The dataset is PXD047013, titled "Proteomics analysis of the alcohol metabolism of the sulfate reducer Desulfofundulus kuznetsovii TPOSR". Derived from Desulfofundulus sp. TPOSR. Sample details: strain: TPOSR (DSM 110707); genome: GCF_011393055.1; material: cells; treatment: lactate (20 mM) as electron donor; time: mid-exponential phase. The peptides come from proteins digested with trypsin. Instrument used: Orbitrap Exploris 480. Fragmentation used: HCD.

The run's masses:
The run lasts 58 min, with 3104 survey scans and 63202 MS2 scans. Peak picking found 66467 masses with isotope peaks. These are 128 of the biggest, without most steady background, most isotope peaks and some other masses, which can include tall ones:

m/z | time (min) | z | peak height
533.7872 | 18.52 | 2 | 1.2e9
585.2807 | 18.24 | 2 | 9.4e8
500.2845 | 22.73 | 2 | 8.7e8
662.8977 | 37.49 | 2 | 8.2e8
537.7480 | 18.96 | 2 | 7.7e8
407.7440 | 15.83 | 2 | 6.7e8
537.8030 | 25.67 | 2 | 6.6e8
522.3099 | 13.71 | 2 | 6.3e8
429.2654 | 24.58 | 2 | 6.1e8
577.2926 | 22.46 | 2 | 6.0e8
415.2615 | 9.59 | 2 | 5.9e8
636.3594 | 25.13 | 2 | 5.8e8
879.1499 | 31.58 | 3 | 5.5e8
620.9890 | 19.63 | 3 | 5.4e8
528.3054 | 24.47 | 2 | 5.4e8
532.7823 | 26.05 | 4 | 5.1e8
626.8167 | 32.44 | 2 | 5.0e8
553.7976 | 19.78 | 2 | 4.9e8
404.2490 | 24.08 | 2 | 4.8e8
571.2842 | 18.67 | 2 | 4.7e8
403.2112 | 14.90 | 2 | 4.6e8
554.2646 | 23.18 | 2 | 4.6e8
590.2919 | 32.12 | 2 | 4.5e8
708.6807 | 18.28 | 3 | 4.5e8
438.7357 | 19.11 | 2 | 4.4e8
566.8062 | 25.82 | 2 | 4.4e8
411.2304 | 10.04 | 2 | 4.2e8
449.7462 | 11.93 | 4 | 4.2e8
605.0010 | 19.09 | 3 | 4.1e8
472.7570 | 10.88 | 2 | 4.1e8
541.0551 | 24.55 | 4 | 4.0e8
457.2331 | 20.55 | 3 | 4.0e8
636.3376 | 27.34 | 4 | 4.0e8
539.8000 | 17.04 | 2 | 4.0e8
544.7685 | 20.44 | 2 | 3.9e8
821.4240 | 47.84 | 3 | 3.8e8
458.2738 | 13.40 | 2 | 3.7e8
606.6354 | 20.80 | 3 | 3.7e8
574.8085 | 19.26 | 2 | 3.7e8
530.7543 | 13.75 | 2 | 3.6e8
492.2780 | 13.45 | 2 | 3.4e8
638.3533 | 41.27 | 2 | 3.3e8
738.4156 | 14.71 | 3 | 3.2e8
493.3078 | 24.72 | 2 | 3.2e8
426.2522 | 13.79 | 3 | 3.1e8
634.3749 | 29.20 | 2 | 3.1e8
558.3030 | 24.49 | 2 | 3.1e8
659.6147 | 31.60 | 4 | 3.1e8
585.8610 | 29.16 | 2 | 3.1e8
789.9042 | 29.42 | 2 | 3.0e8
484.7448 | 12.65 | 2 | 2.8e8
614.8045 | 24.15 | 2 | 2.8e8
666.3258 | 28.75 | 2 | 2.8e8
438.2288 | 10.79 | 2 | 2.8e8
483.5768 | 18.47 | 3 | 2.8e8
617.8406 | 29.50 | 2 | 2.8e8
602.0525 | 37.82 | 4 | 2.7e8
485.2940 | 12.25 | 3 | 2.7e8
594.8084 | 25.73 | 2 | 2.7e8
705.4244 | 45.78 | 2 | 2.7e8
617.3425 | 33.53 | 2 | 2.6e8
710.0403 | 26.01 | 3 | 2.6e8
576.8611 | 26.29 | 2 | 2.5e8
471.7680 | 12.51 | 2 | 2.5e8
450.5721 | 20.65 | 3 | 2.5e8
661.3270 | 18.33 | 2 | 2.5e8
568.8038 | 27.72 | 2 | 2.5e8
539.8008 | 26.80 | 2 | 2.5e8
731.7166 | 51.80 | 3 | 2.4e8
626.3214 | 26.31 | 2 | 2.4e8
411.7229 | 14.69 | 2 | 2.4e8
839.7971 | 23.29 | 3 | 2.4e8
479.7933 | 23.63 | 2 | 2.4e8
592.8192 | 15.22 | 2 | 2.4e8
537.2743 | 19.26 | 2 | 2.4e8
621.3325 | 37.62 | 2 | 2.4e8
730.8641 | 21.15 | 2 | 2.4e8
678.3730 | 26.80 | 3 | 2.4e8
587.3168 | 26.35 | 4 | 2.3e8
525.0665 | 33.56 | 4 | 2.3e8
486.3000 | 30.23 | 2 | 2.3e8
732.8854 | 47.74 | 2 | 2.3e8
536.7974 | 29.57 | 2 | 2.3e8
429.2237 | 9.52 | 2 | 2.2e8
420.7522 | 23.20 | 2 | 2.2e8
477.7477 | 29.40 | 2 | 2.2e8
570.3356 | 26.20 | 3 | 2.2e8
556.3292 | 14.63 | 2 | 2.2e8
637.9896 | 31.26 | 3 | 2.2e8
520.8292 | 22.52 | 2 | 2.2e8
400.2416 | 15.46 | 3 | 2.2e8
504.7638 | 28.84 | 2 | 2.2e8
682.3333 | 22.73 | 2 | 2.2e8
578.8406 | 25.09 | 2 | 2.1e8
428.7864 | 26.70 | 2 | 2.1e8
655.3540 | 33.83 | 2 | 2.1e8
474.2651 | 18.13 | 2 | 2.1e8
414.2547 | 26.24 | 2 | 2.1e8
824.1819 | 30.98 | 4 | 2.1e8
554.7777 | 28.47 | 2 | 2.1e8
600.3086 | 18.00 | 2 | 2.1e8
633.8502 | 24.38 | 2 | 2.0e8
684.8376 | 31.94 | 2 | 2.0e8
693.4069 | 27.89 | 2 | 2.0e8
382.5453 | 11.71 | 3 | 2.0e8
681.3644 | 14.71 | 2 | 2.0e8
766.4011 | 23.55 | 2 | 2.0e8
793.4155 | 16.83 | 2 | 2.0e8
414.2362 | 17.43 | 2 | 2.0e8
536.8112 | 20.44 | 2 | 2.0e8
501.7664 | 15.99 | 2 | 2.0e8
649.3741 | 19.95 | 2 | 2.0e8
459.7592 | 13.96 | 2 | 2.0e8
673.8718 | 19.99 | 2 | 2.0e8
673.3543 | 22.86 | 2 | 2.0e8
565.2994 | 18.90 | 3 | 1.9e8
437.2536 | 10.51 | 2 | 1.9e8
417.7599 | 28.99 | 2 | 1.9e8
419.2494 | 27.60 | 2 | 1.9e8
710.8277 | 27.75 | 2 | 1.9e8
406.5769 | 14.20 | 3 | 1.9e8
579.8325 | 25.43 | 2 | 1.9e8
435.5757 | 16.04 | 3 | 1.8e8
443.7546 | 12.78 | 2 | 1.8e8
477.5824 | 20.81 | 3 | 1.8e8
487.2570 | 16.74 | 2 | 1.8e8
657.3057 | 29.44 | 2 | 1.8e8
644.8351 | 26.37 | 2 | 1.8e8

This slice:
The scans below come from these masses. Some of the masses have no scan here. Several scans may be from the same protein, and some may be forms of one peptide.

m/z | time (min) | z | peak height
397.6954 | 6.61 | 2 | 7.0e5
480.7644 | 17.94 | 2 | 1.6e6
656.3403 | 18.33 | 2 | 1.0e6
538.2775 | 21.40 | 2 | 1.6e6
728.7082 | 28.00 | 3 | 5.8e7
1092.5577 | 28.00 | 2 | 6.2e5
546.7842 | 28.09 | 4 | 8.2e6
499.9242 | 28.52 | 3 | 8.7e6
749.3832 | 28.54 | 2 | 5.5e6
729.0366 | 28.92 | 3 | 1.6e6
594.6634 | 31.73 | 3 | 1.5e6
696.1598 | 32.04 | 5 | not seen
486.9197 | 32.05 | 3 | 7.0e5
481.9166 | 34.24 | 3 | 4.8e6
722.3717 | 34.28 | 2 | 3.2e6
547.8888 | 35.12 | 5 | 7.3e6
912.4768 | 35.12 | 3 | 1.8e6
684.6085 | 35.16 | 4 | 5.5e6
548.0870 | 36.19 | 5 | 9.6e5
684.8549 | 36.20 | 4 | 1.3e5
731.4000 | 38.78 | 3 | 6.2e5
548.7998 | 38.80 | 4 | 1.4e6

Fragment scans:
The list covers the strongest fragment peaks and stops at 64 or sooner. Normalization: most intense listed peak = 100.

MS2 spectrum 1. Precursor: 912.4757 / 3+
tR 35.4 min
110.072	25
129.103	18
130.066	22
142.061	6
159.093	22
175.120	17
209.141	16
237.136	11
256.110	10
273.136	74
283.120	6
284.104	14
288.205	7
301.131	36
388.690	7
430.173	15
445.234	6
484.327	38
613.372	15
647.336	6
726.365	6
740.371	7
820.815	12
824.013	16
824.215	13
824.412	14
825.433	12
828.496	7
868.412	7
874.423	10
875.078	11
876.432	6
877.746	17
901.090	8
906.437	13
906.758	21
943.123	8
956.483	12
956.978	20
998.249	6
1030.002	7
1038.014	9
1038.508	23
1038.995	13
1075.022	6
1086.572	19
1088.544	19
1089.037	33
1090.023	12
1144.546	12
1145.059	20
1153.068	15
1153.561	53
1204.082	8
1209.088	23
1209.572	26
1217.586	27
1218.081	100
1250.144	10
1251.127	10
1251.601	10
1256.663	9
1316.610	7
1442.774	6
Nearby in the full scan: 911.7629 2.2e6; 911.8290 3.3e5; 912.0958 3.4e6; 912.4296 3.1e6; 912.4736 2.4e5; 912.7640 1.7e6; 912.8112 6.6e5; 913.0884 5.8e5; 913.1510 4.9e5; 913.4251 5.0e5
Matched peaks:
876.432,y7
1086.572,y9
1256.663,y11
1442.774,y12
1250.144,y21^2+
237.136,b2
388.690,b7^2+
445.234,b8^2+
647.336,b11^2+
740.371,b12^2+
825.433,b14^2+
129.103,y1-18
209.141,a2
110.072,imm H
159.093,imm W
Best hit: HVDSTVHLFEKWGLPIWKDENGK
Estimated probability: 0.90
Alternative assignments: n/a

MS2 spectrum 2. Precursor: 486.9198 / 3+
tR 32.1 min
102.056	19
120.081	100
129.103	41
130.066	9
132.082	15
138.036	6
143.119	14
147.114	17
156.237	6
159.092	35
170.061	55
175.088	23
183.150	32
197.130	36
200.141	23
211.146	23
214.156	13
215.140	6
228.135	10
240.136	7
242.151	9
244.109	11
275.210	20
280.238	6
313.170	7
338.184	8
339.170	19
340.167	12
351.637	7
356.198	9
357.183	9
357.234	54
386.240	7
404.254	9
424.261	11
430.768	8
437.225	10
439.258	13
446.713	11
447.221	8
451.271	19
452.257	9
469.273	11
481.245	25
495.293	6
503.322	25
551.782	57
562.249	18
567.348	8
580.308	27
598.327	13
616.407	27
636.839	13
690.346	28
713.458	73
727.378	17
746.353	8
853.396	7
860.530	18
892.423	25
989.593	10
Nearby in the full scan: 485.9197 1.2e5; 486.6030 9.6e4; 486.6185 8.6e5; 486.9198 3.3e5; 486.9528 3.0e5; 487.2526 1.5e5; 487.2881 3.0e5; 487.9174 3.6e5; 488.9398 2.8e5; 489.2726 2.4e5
Matched peaks:
147.114,y1
447.221,y4
562.249,y5
690.346,y6
892.423,y7
446.713,y7^2+
551.782,y9^2+
636.839,y11^2+
244.109,b2
129.103,y1-18
481.245,prec-17^3+
102.056,imm E
159.092,imm W
Best hit: WGLPIW(ox)KDENGK
Estimated probability: 0.90
Alternative assignments: n/a

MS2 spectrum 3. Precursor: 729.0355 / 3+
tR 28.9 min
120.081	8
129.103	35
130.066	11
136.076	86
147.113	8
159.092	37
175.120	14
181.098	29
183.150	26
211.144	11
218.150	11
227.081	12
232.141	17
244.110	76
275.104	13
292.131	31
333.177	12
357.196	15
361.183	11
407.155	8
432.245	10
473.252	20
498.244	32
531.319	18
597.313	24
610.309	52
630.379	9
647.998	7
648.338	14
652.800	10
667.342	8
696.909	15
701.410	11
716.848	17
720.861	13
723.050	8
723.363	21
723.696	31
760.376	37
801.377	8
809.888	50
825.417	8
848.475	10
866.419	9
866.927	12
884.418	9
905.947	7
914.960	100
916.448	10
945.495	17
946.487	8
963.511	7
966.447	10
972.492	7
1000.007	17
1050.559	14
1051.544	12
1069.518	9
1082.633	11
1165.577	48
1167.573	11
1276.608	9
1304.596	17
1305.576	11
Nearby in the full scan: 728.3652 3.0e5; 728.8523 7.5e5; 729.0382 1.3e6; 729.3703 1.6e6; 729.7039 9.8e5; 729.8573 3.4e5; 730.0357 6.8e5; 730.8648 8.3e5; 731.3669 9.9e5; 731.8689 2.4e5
Compared with scan 2, this peptide measures about 726.35 Da heavier. Recurring here: that scan's b2. Shifted by that mass, divided by the ion's charge: scan 2's y7^2+ to 809.888 (y13^2+ here), y9^2+ to 914.960 (y15^2+ here), y11^2+ to 1000.007 (y17^2+ here).
Matched peaks:
175.120,y1
232.141,y2
361.183,y3
181.098,y3^2+
498.244,y4
597.313,y5
760.376,y6
945.495,y8
473.252,y8^2+
1304.596,y11
652.800,y11^2+
716.848,y12^2+
809.888,y13^2+
914.960,y15^2+
610.309,y15^3+
647.998,y16^3+
1000.007,y17^2+
244.110,b2
357.196,b3
801.377,y13-17^2+
905.947,y15-18^2+
723.363,prec-17^3+
183.150,LP-28 internal
211.144,LP internal
136.076,imm Y
159.092,imm W
648.338,y16^3+ iso1
723.696,prec-17^3+ iso1
Best hit: WGLPIWKDEN(deam)GKYVHEGR
Estimated probability: 0.98
Alternative assignments: n/a

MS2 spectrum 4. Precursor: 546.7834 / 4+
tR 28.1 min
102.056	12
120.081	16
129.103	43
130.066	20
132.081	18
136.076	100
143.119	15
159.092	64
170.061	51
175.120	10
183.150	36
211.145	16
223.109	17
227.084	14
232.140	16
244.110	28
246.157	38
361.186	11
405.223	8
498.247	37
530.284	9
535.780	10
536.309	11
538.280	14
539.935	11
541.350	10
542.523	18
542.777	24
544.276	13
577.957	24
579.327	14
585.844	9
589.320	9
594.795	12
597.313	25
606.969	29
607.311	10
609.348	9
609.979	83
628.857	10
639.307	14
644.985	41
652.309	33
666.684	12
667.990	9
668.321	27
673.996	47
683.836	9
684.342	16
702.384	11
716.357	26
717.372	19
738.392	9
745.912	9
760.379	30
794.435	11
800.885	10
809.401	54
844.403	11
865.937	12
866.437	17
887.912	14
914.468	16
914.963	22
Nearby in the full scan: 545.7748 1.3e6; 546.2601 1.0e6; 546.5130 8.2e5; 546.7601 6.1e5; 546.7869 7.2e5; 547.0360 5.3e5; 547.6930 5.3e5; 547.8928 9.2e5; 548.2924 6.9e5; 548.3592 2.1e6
Against scan 3, the neutral mass is about 0.98 Da lighter. Shared peaks include that scan's b2, y1, y2, y3, y4, y5 and y6. Shifted by that mass, divided by the ion's charge: scan 3's y11^2+ to 652.309, y12^2+ to 716.357, y13^2+ to 809.401, y15^2+ to 914.468, y15^3+ to 609.979.
Matched peaks:
175.120,y1
232.140,y2
361.186,y3
498.247,y4
597.313,y5
760.379,y6
594.795,y10^2+
652.309,y11^2+
716.357,y12^2+
809.401,y13^2+
539.935,y13^3+
865.937,y14^2+
914.468,y15^2+
609.979,y15^3+
666.684,y17^3+
244.110,b2
800.885,y13-17^2+
542.523,prec-17^4+
183.150,LP-28 internal
211.145,LP internal
102.056,imm E
136.076,imm Y
159.092,imm W
542.777,prec-17^4+ iso1
866.437,y14^2+ iso1
914.963,y15^2+ iso1
Best hit: WGLPIWKDENGKYVHEGR
Estimated probability: 0.99
Alternative assignments: n/a

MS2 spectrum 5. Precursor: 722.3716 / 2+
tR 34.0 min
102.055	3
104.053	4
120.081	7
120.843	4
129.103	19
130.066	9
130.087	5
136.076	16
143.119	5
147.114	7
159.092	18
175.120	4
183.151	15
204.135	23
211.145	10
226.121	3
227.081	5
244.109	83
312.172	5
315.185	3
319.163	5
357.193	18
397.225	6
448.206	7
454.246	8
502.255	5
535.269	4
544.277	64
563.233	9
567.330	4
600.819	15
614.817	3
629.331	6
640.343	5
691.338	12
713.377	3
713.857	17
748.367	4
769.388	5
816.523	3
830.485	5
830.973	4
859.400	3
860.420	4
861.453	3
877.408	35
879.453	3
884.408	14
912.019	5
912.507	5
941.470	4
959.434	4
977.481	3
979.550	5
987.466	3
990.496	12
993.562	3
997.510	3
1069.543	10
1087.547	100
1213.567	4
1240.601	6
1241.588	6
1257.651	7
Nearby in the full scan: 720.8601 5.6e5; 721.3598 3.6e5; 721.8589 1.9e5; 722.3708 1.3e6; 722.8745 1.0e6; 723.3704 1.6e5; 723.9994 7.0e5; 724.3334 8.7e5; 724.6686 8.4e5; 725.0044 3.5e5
Compared with scan 3, this peptide measures about 741.36 Da lighter. The peaks in common include scan 3's b2 and b3. Moved by the same mass, divided by the ion's charge: that scan's y8 to 204.135 (y2 here), y11 to 563.233 (y5 here), y15^2+ to 544.277 (y9^2+ here), y17^2+ to 629.331 (y11^2+ here).
Matched peaks:
147.114,y1
204.135,y2
319.163,y3
448.206,y4
563.233,y5
877.408,y7
990.496,y8
1087.547,y9
544.277,y9^2+
600.819,y10^2+
1257.651,y11
629.331,y11^2+
244.109,b2
357.193,b3
454.246,b4
567.330,b5
1240.601,b10
129.103,y1-18
130.087,y1-17
859.400,y7-18
1069.543,y9-18
535.269,y9-18^2+
713.857,prec-17^2+
183.151,LP-28 internal
211.145,LP internal
315.185,WK internal
397.225,PIW internal
769.388,PIWKDE internal
102.055,imm E
159.092,imm W
Best hit: WGLPIWKDEN(deam)GK
Estimated probability: 0.99
Alternative assignments: n/a

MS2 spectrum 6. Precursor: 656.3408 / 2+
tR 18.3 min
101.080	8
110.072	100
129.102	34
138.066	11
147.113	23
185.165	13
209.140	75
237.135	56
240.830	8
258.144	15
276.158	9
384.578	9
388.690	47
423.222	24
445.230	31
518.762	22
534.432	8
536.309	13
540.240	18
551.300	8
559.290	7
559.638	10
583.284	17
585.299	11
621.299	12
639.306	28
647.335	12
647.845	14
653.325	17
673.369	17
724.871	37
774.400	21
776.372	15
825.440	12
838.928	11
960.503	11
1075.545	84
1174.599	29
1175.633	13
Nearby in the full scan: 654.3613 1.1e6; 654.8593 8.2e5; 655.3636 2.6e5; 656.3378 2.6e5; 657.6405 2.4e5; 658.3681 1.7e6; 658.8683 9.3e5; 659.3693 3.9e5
Compared with scan 1, this peptide measures about 1423.74 Da lighter. Recurring here: that scan's b2, b7^2+ and b8^2+.
Matched peaks:
147.113,y1
276.158,y2
423.222,y3
536.309,y4
673.369,y5
960.503,y8
1075.545,y9
1174.599,y10
237.135,b2
540.240,b5
639.306,b6
776.372,b7
388.690,b7^2+
445.230,b8^2+
518.762,b9^2+
583.284,b10^2+
129.102,y1-18
258.144,y2-18
621.299,b6-18
209.140,a2
647.335,prec-18^2+
110.072,imm H
Best hit: HVDSTVHLFEK
Estimated probability: 0.99
Alternative assignments: n/a

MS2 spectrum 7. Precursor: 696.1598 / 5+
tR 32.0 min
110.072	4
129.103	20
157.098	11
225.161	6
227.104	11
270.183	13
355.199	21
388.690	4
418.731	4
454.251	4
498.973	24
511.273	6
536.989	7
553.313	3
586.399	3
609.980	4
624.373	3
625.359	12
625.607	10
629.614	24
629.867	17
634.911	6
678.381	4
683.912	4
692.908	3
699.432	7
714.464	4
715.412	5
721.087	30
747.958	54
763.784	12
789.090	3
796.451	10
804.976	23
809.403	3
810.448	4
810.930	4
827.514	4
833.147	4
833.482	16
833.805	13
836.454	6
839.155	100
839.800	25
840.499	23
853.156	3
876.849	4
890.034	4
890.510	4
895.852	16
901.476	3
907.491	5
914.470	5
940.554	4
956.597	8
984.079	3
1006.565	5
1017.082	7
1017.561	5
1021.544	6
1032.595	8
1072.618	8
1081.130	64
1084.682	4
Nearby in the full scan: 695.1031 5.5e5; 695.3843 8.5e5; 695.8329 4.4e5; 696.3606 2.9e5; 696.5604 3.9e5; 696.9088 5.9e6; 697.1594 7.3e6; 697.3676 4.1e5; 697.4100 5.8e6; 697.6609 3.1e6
Relative to scan 4, the neutral mass is about 1292.66 Da heavier. Shared peaks include that scan's y13^2+, y15^2+ and y15^3+.
Matched peaks:
809.403,y13^2+
914.470,y15^2+
609.980,y15^3+
388.690,b7^2+
110.072,imm H
Best hit: HVDSTVHLFEKWGLPIWKDENGKYVHEGR
Estimated probability: 0.60
Alternative assignments: another sequence or form, probability 0.40

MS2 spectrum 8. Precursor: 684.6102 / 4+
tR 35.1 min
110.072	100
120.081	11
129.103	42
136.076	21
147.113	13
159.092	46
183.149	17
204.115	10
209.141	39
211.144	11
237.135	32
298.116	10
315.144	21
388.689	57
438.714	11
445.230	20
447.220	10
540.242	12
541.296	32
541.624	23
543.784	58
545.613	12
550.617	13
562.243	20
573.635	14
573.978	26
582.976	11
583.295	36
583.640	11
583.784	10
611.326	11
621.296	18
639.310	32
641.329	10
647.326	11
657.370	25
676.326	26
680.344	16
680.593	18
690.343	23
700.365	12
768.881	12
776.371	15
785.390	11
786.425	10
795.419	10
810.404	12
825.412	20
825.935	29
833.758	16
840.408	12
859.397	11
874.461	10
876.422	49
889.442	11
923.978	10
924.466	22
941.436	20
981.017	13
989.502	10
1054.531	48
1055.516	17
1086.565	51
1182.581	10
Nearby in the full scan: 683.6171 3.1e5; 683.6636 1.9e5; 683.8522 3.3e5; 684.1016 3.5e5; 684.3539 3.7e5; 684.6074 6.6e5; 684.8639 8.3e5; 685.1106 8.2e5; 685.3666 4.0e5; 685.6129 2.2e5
The same neutral mass as scan 1, at another charge and at about the same time. Recurring here: scan 1's b2, b7^2+, b8^2+, b11^2+, y7 and y9.
Matched peaks:
147.113,y1
447.220,y4
562.243,y5
690.343,y6
876.422,y7
438.714,y7^2+
989.502,y8
1086.565,y9
543.784,y9^2+
923.978,y15^2+
795.419,y20^3+
833.758,y21^3+
237.135,b2
540.242,b5
639.310,b6
776.371,b7
388.689,b7^2+
889.442,b8
445.230,b8^2+
583.295,b10^2+
647.326,b11^2+
768.881,b13^2+
825.412,b14^2+
550.617,b14^3+
582.976,b15^3+
129.103,y1-18
859.397,y7-17
621.296,b6-18
209.141,a2
680.344,prec-17^4+
183.149,LP-28 internal
211.144,LP internal
110.072,imm H
120.081,imm F
159.092,imm W
680.593,prec-17^4+ iso1
Best hit: HVDSTVHLFEKWGLPIWKDENGK
Estimated probability: 0.99
Alternative assignments: n/a

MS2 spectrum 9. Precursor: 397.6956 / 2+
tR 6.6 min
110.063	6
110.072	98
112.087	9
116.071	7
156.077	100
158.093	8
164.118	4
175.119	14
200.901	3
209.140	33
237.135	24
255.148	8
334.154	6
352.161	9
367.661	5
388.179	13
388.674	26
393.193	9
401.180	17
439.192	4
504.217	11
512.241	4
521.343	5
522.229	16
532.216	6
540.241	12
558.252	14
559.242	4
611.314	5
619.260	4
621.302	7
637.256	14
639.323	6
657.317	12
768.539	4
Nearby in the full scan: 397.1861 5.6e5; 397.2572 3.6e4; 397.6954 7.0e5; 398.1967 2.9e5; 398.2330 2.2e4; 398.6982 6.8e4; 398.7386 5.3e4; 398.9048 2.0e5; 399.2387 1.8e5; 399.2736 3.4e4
Against scan 6, this peptide measures about 517.29 Da lighter. Shared peaks include that scan's b2 and b5. Moved by the same mass: scan 6's y5 to 156.077 (y1 here), y9 to 558.252 (y5 here), y10 to 657.317 (y6 here).
Matched peaks:
156.077,y1
255.148,y2
558.252,y5
657.317,y6
237.135,b2
352.161,b3
439.192,b4
540.241,b5
334.154,b3-18
522.229,b5-18
621.302,b6-18
209.140,a2
110.072,imm H
Best hit: HVDSTVH
Estimated probability: 0.99
Alternative assignments: n/a

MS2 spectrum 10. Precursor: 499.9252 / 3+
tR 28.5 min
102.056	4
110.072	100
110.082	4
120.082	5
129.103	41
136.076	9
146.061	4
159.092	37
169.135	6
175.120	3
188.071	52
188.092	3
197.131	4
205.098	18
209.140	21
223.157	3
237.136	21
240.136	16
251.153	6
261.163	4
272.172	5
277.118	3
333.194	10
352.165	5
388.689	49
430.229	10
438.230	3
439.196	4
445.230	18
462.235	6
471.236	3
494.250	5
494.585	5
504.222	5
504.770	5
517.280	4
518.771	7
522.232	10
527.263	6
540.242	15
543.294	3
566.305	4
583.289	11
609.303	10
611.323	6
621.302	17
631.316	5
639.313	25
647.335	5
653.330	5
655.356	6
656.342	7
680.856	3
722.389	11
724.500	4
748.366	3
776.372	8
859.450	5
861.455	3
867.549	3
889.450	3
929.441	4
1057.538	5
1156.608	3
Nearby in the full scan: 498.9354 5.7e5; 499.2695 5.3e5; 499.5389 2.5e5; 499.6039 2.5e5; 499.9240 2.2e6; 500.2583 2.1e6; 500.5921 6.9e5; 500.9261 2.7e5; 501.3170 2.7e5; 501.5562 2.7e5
Against scan 6, the neutral mass is about 186.09 Da heavier. Shared peaks include that scan's b2, b5, b6, b7, b7^2+, b8^2+, b9^2+ and b10^2+. Moved by the same mass: that scan's y1 to 333.194 (y2 here), y2 to 462.235 (y3 here), y3 to 609.303 (y4 here), y4 to 722.389 (y5 here), y5 to 859.450 (y6 here).
Matched peaks:
205.098,y1
333.194,y2
462.235,y3
609.303,y4
722.389,y5
859.450,y6
430.229,y6^2+
631.316,y10^2+
680.856,y11^2+
237.136,b2
352.165,b3
439.196,b4
540.242,b5
639.313,b6
776.372,b7
388.689,b7^2+
889.450,b8
445.230,b8^2+
518.771,b9^2+
583.289,b10^2+
647.335,b11^2+
522.232,b5-18
621.302,b6-18
209.140,a2
494.250,prec-17^3+
223.157,HL-28 internal
251.153,HL internal
261.163,LF internal
277.118,FE internal
527.263,HLFE internal
102.056,imm E
110.072,imm H
120.082,imm F
159.092,imm W
494.585,prec-17^3+ iso1
Best hit: HVDSTVHLFEKW
Estimated probability: 0.99
Alternative assignments: n/a

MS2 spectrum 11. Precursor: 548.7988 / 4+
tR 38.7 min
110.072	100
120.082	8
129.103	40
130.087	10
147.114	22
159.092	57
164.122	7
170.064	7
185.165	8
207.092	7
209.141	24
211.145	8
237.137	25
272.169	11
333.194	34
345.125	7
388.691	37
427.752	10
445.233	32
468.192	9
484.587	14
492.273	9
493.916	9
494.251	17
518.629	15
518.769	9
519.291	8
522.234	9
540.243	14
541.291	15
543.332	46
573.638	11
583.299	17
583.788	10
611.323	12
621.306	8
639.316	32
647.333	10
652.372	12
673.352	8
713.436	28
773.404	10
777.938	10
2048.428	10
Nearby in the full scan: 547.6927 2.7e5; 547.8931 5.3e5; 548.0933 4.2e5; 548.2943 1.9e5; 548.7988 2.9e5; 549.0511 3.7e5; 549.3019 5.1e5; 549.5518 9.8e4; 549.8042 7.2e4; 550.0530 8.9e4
Relative to scan 1, the neutral mass is about 543.24 Da lighter. The peaks in common include that scan's b2, b7^2+, b8^2+ and b11^2+. Shifted by that mass: that scan's y7 to 333.194 (y2 here), y9 to 543.332 (y4 here), y11 to 713.436 (y6 here).
Matched peaks:
147.114,y1
333.194,y2
543.332,y4
272.169,y4^2+
713.436,y6
652.372,y10^2+
518.629,y12^3+
237.137,b2
540.243,b5
639.316,b6
388.691,b7^2+
445.233,b8^2+
518.769,b9^2+
583.299,b10^2+
647.333,b11^2+
493.916,b12^3+
129.103,y1-18
130.087,y1-17
522.234,b5-18
621.306,b6-18
209.141,a2
611.323,a6
211.145,LP internal
110.072,imm H
120.082,imm F
159.092,imm W
Best hit: HVDSTVHLFEKWGLPIWK
Estimated probability: 0.99
Alternative assignments: n/a

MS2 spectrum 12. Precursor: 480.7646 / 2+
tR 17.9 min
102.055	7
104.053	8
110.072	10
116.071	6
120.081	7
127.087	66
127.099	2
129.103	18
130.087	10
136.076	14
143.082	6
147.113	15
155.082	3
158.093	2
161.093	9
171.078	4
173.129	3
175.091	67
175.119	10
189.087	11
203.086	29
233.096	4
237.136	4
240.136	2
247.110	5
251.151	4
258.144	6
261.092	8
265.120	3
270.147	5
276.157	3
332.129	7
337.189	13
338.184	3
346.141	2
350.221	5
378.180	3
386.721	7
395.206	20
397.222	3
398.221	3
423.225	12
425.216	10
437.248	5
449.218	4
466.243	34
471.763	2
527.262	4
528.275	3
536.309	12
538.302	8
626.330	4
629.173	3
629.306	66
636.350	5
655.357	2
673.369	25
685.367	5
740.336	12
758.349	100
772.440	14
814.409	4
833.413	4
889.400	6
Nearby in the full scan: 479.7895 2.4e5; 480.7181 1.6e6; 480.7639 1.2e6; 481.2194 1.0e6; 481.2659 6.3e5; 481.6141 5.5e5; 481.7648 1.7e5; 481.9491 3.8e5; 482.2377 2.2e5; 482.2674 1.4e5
Relative to scan 6, the neutral mass is about 351.15 Da lighter. Recurring here: scan 6's y1, y2, y3, y4 and y5. Moved by the same mass: scan 6's b5 to 189.087 (b2 here), b7 to 425.216 (b4 here).
Matched peaks:
147.113,y1
276.157,y2
423.225,y3
536.309,y4
673.369,y5
337.189,y5^2+
772.440,y6
386.721,y6^2+
437.248,y7^2+
189.087,b2
425.216,b4
538.302,b5
685.367,b6
814.409,b7
129.103,y1-18
130.087,y1-17
258.144,y2-18
655.357,y5-18
171.078,b2-18
270.147,b3-18
161.093,a2
397.222,a4
471.763,prec-18^2+
338.184,TVH internal
350.221,VHL internal
398.221,HLF internal
527.262,HLFE internal
102.055,imm E
110.072,imm H
120.081,imm F
Best hit: STVHLFEK
Estimated probability: 0.99
Alternative assignments: n/a

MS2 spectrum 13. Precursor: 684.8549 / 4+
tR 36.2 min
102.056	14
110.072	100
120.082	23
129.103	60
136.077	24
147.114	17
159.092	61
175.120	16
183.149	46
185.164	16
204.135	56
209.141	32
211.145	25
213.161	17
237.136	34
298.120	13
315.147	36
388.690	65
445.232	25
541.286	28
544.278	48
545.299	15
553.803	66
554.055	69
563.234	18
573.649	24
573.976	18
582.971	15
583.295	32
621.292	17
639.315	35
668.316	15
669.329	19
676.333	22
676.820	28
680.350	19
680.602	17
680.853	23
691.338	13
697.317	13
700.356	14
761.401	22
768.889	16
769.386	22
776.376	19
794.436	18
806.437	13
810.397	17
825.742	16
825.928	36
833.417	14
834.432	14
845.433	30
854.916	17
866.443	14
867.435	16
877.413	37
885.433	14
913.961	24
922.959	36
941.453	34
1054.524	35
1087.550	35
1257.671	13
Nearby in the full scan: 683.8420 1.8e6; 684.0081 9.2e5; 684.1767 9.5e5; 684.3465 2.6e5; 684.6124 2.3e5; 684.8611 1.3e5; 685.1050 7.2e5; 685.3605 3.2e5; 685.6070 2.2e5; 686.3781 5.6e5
Compared with scan 8, this peptide measures about 0.98 Da heavier. The peaks in common include that scan's b6, b7, b7^2+, b8^2+, b10^2+, b13^2+, b15^3+ and y1. Moved by the same mass, divided by the ion's charge: scan 8's y5 to 563.234, y6 to 691.338, y7 to 877.413, y9 to 1087.550, y9^2+ to 544.278.
Matched peaks:
147.114,y1
204.135,y2
563.234,y5
691.338,y6
877.413,y7
1087.550,y9
544.278,y9^2+
1257.671,y11
237.136,b2
639.315,b6
776.376,b7
388.690,b7^2+
445.232,b8^2+
583.295,b10^2+
768.889,b13^2+
582.971,b15^3+
129.103,y1-18
209.141,a2
680.350,prec-18^4+
680.602,prec-17^4+
183.149,LP-28 internal
211.145,LP internal
102.056,imm E
110.072,imm H
120.082,imm F
159.092,imm W
680.853,prec-17^4+ iso1
769.386,b13^2+ iso1
Best hit: HVDSTVHLFEKWGLPIWKDEN(deam)GK
Estimated probability: 0.95
Alternative assignments: n/a

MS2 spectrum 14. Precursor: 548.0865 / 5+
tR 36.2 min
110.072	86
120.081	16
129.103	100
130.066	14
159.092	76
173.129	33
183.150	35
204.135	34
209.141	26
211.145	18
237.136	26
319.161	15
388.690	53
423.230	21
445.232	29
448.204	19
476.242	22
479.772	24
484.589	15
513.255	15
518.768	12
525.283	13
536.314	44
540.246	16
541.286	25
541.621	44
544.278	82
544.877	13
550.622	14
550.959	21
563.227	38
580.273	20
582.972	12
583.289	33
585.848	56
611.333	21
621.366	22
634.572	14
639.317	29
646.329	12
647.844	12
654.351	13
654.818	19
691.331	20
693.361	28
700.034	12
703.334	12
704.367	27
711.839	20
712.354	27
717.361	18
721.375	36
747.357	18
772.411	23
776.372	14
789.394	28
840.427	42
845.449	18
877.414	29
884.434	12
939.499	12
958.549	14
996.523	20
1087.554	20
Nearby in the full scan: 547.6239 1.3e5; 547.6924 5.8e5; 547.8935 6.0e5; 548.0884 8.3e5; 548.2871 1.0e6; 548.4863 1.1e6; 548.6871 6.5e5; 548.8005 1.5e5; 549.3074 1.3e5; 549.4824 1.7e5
Same neutral mass as scan 13, at another charge and at about the same time. Shared peaks include scan 13's b10^2+, b15^3+, y2, y5, y6, y7, y9 and y9^2+.
Matched peaks:
204.135,y2
319.161,y3
448.204,y4
563.227,y5
691.331,y6
877.414,y7
1087.554,y9
544.278,y9^2+
654.351,y16^3+
700.034,y17^3+
237.136,b2
540.246,b5
639.317,b6
776.372,b7
388.690,b7^2+
445.232,b8^2+
518.768,b9^2+
583.289,b10^2+
550.622,b14^3+
582.972,b15^3+
129.103,y1-18
209.141,a2
183.150,LP-28 internal
211.145,LP internal
110.072,imm H
120.081,imm F
159.092,imm W
550.959,b14^3+ iso1
Best hit: HVDSTVHLFEKWGLPIWKDEN(deam)GK
Estimated probability: 0.98
Alternative assignments: n/a

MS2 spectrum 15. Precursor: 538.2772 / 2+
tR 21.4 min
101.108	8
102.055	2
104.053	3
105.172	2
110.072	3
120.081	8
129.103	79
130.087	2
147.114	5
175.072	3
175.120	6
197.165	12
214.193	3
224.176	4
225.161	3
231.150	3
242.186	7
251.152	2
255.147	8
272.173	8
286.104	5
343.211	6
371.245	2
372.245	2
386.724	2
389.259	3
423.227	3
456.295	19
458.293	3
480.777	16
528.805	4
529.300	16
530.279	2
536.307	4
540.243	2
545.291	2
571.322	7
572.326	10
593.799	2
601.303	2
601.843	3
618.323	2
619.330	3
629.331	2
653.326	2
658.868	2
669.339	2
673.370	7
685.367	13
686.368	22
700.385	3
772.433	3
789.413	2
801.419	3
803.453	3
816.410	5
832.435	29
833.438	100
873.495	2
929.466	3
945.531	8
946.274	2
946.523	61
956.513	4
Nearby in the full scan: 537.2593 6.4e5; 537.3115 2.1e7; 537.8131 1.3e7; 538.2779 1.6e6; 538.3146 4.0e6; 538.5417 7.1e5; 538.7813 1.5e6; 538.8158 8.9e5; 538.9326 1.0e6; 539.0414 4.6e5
Against scan 12, this peptide measures about 115.03 Da heavier. Shared peaks include scan 12's y1, y3, y4, y5, y6 and y6^2+. Shifted by that mass: that scan's b4 to 540.243 (b5 here), b5 to 653.326 (b6 here).
Matched peaks:
147.114,y1
423.227,y3
536.307,y4
673.370,y5
772.433,y6
386.724,y6^2+
873.495,y7
540.243,b5
653.326,b6
129.103,y1-18
130.087,y1-17
286.104,b3-18
175.072,a2
101.108,imm K
102.055,imm E
110.072,imm H
120.081,imm F
Best hit: DSTVHLFEK
Estimated probability: 0.90
Alternative assignments: n/a

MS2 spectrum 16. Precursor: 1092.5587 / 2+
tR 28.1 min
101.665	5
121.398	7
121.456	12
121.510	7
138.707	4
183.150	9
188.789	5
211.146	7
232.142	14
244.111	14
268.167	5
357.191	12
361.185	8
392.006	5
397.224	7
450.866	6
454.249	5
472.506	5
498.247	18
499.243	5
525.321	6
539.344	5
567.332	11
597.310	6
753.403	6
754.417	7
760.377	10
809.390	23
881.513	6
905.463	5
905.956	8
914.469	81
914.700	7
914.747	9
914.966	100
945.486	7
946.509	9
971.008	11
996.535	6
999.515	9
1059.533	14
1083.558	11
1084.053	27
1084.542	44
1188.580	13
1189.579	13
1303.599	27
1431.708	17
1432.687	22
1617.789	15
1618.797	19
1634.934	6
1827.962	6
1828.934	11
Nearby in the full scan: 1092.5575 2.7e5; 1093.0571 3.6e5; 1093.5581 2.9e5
The same neutral mass as scan 4, in a different charge state and at about the same time. Recurring here: scan 4's b2, y2, y3, y4, y5, y6, y13^2+ and y15^2+.
Matched peaks:
232.142,y2
361.185,y3
498.247,y4
597.310,y5
760.377,y6
945.486,y8
1059.533,y9
1188.580,y10
1303.599,y11
1431.708,y12
1617.789,y13
809.390,y13^2+
914.469,y15^2+
971.008,y16^2+
999.515,y17^2+
244.111,b2
357.191,b3
454.249,b4
567.332,b5
753.403,b6
881.513,b7
996.535,b8
905.463,y15-18^2+
905.956,y15-17^2+
1083.558,prec-18^2+
1084.053,prec-17^2+
183.150,LP-28 internal
211.146,LP internal
268.167,GLP internal
397.224,PIW internal
525.321,PIWK internal
914.966,y15^2+ iso1
1189.579,y10 iso1
1618.797,y13 iso1
Best hit: WGLPIWKDENGKYVHEGR
Estimated probability: 0.99
Alternative assignments: n/a

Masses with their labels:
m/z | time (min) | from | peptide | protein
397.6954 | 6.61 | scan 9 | HVDSTVH | Adenylylsulfate reductase subunit A (A0A1M6L506)
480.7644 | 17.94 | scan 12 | STVHLFEK | Adenylylsulfate reductase subunit A (A0A1M6L506)
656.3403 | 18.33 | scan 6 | HVDSTVHLFEK | Adenylylsulfate reductase subunit A (A0A1M6L506)
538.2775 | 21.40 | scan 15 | DSTVHLFEK | Adenylylsulfate reductase subunit A (A0A1M6L506)
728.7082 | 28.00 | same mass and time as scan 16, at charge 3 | WGLPIWKDENGKYVHEGR | Adenylylsulfate reductase subunit A (A0A1M6L506)
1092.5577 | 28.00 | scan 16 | WGLPIWKDENGKYVHEGR | Adenylylsulfate reductase subunit A (A0A1M6L506)
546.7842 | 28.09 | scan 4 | WGLPIWKDENGKYVHEGR | Adenylylsulfate reductase subunit A (A0A1M6L506)
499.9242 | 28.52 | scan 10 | HVDSTVHLFEKW | Adenylylsulfate reductase subunit A (A0A1M6L506)
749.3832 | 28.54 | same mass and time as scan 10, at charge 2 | HVDSTVHLFEKW | Adenylylsulfate reductase subunit A (A0A1M6L506)
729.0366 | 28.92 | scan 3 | WGLPIWKDEN(deam)GKYVHEGR | Adenylylsulfate reductase subunit A (A0A1M6L506)
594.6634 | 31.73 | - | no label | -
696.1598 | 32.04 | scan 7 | HVDSTVHLFEKWGLPIWKDENGKYVHEGR (uncertain) | Adenylylsulfate reductase subunit A (A0A1M6L506), if the peptide is right
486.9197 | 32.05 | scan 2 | WGLPIW(ox)KDENGK | Adenylylsulfate reductase subunit A (A0A1M6L506)
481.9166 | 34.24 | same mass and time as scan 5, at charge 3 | WGLPIWKDEN(deam)GK | Adenylylsulfate reductase subunit A (A0A1M6L506)
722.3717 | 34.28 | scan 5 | WGLPIWKDEN(deam)GK | Adenylylsulfate reductase subunit A (A0A1M6L506)
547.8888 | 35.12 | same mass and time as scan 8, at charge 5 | HVDSTVHLFEKWGLPIWKDENGK | Adenylylsulfate reductase subunit A (A0A1M6L506)
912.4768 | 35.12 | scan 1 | HVDSTVHLFEKWGLPIWKDENGK | Adenylylsulfate reductase subunit A (A0A1M6L506)
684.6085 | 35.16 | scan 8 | HVDSTVHLFEKWGLPIWKDENGK | Adenylylsulfate reductase subunit A (A0A1M6L506)
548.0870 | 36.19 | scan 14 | HVDSTVHLFEKWGLPIWKDEN(deam)GK | Adenylylsulfate reductase subunit A (A0A1M6L506)
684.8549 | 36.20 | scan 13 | HVDSTVHLFEKWGLPIWKDEN(deam)GK | Adenylylsulfate reductase subunit A (A0A1M6L506)
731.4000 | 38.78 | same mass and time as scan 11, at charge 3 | HVDSTVHLFEKWGLPIWK | Adenylylsulfate reductase subunit A (A0A1M6L506)
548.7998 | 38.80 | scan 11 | HVDSTVHLFEKWGLPIWK | Adenylylsulfate reductase subunit A (A0A1M6L506)

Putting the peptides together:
- Scans 1, 2, 3, 4, 5, 6, 8, 9, 10, 11, 12, 13, 14, 15 and 16: 9 peptides of Adenylylsulfate reductase subunit A (SAMN02745219_03058, A0A1M6L506, Desulfofundulus thermosubterraneus). These scans cover residues 100-128 of its 627 residues. Scan 7 may belong here too.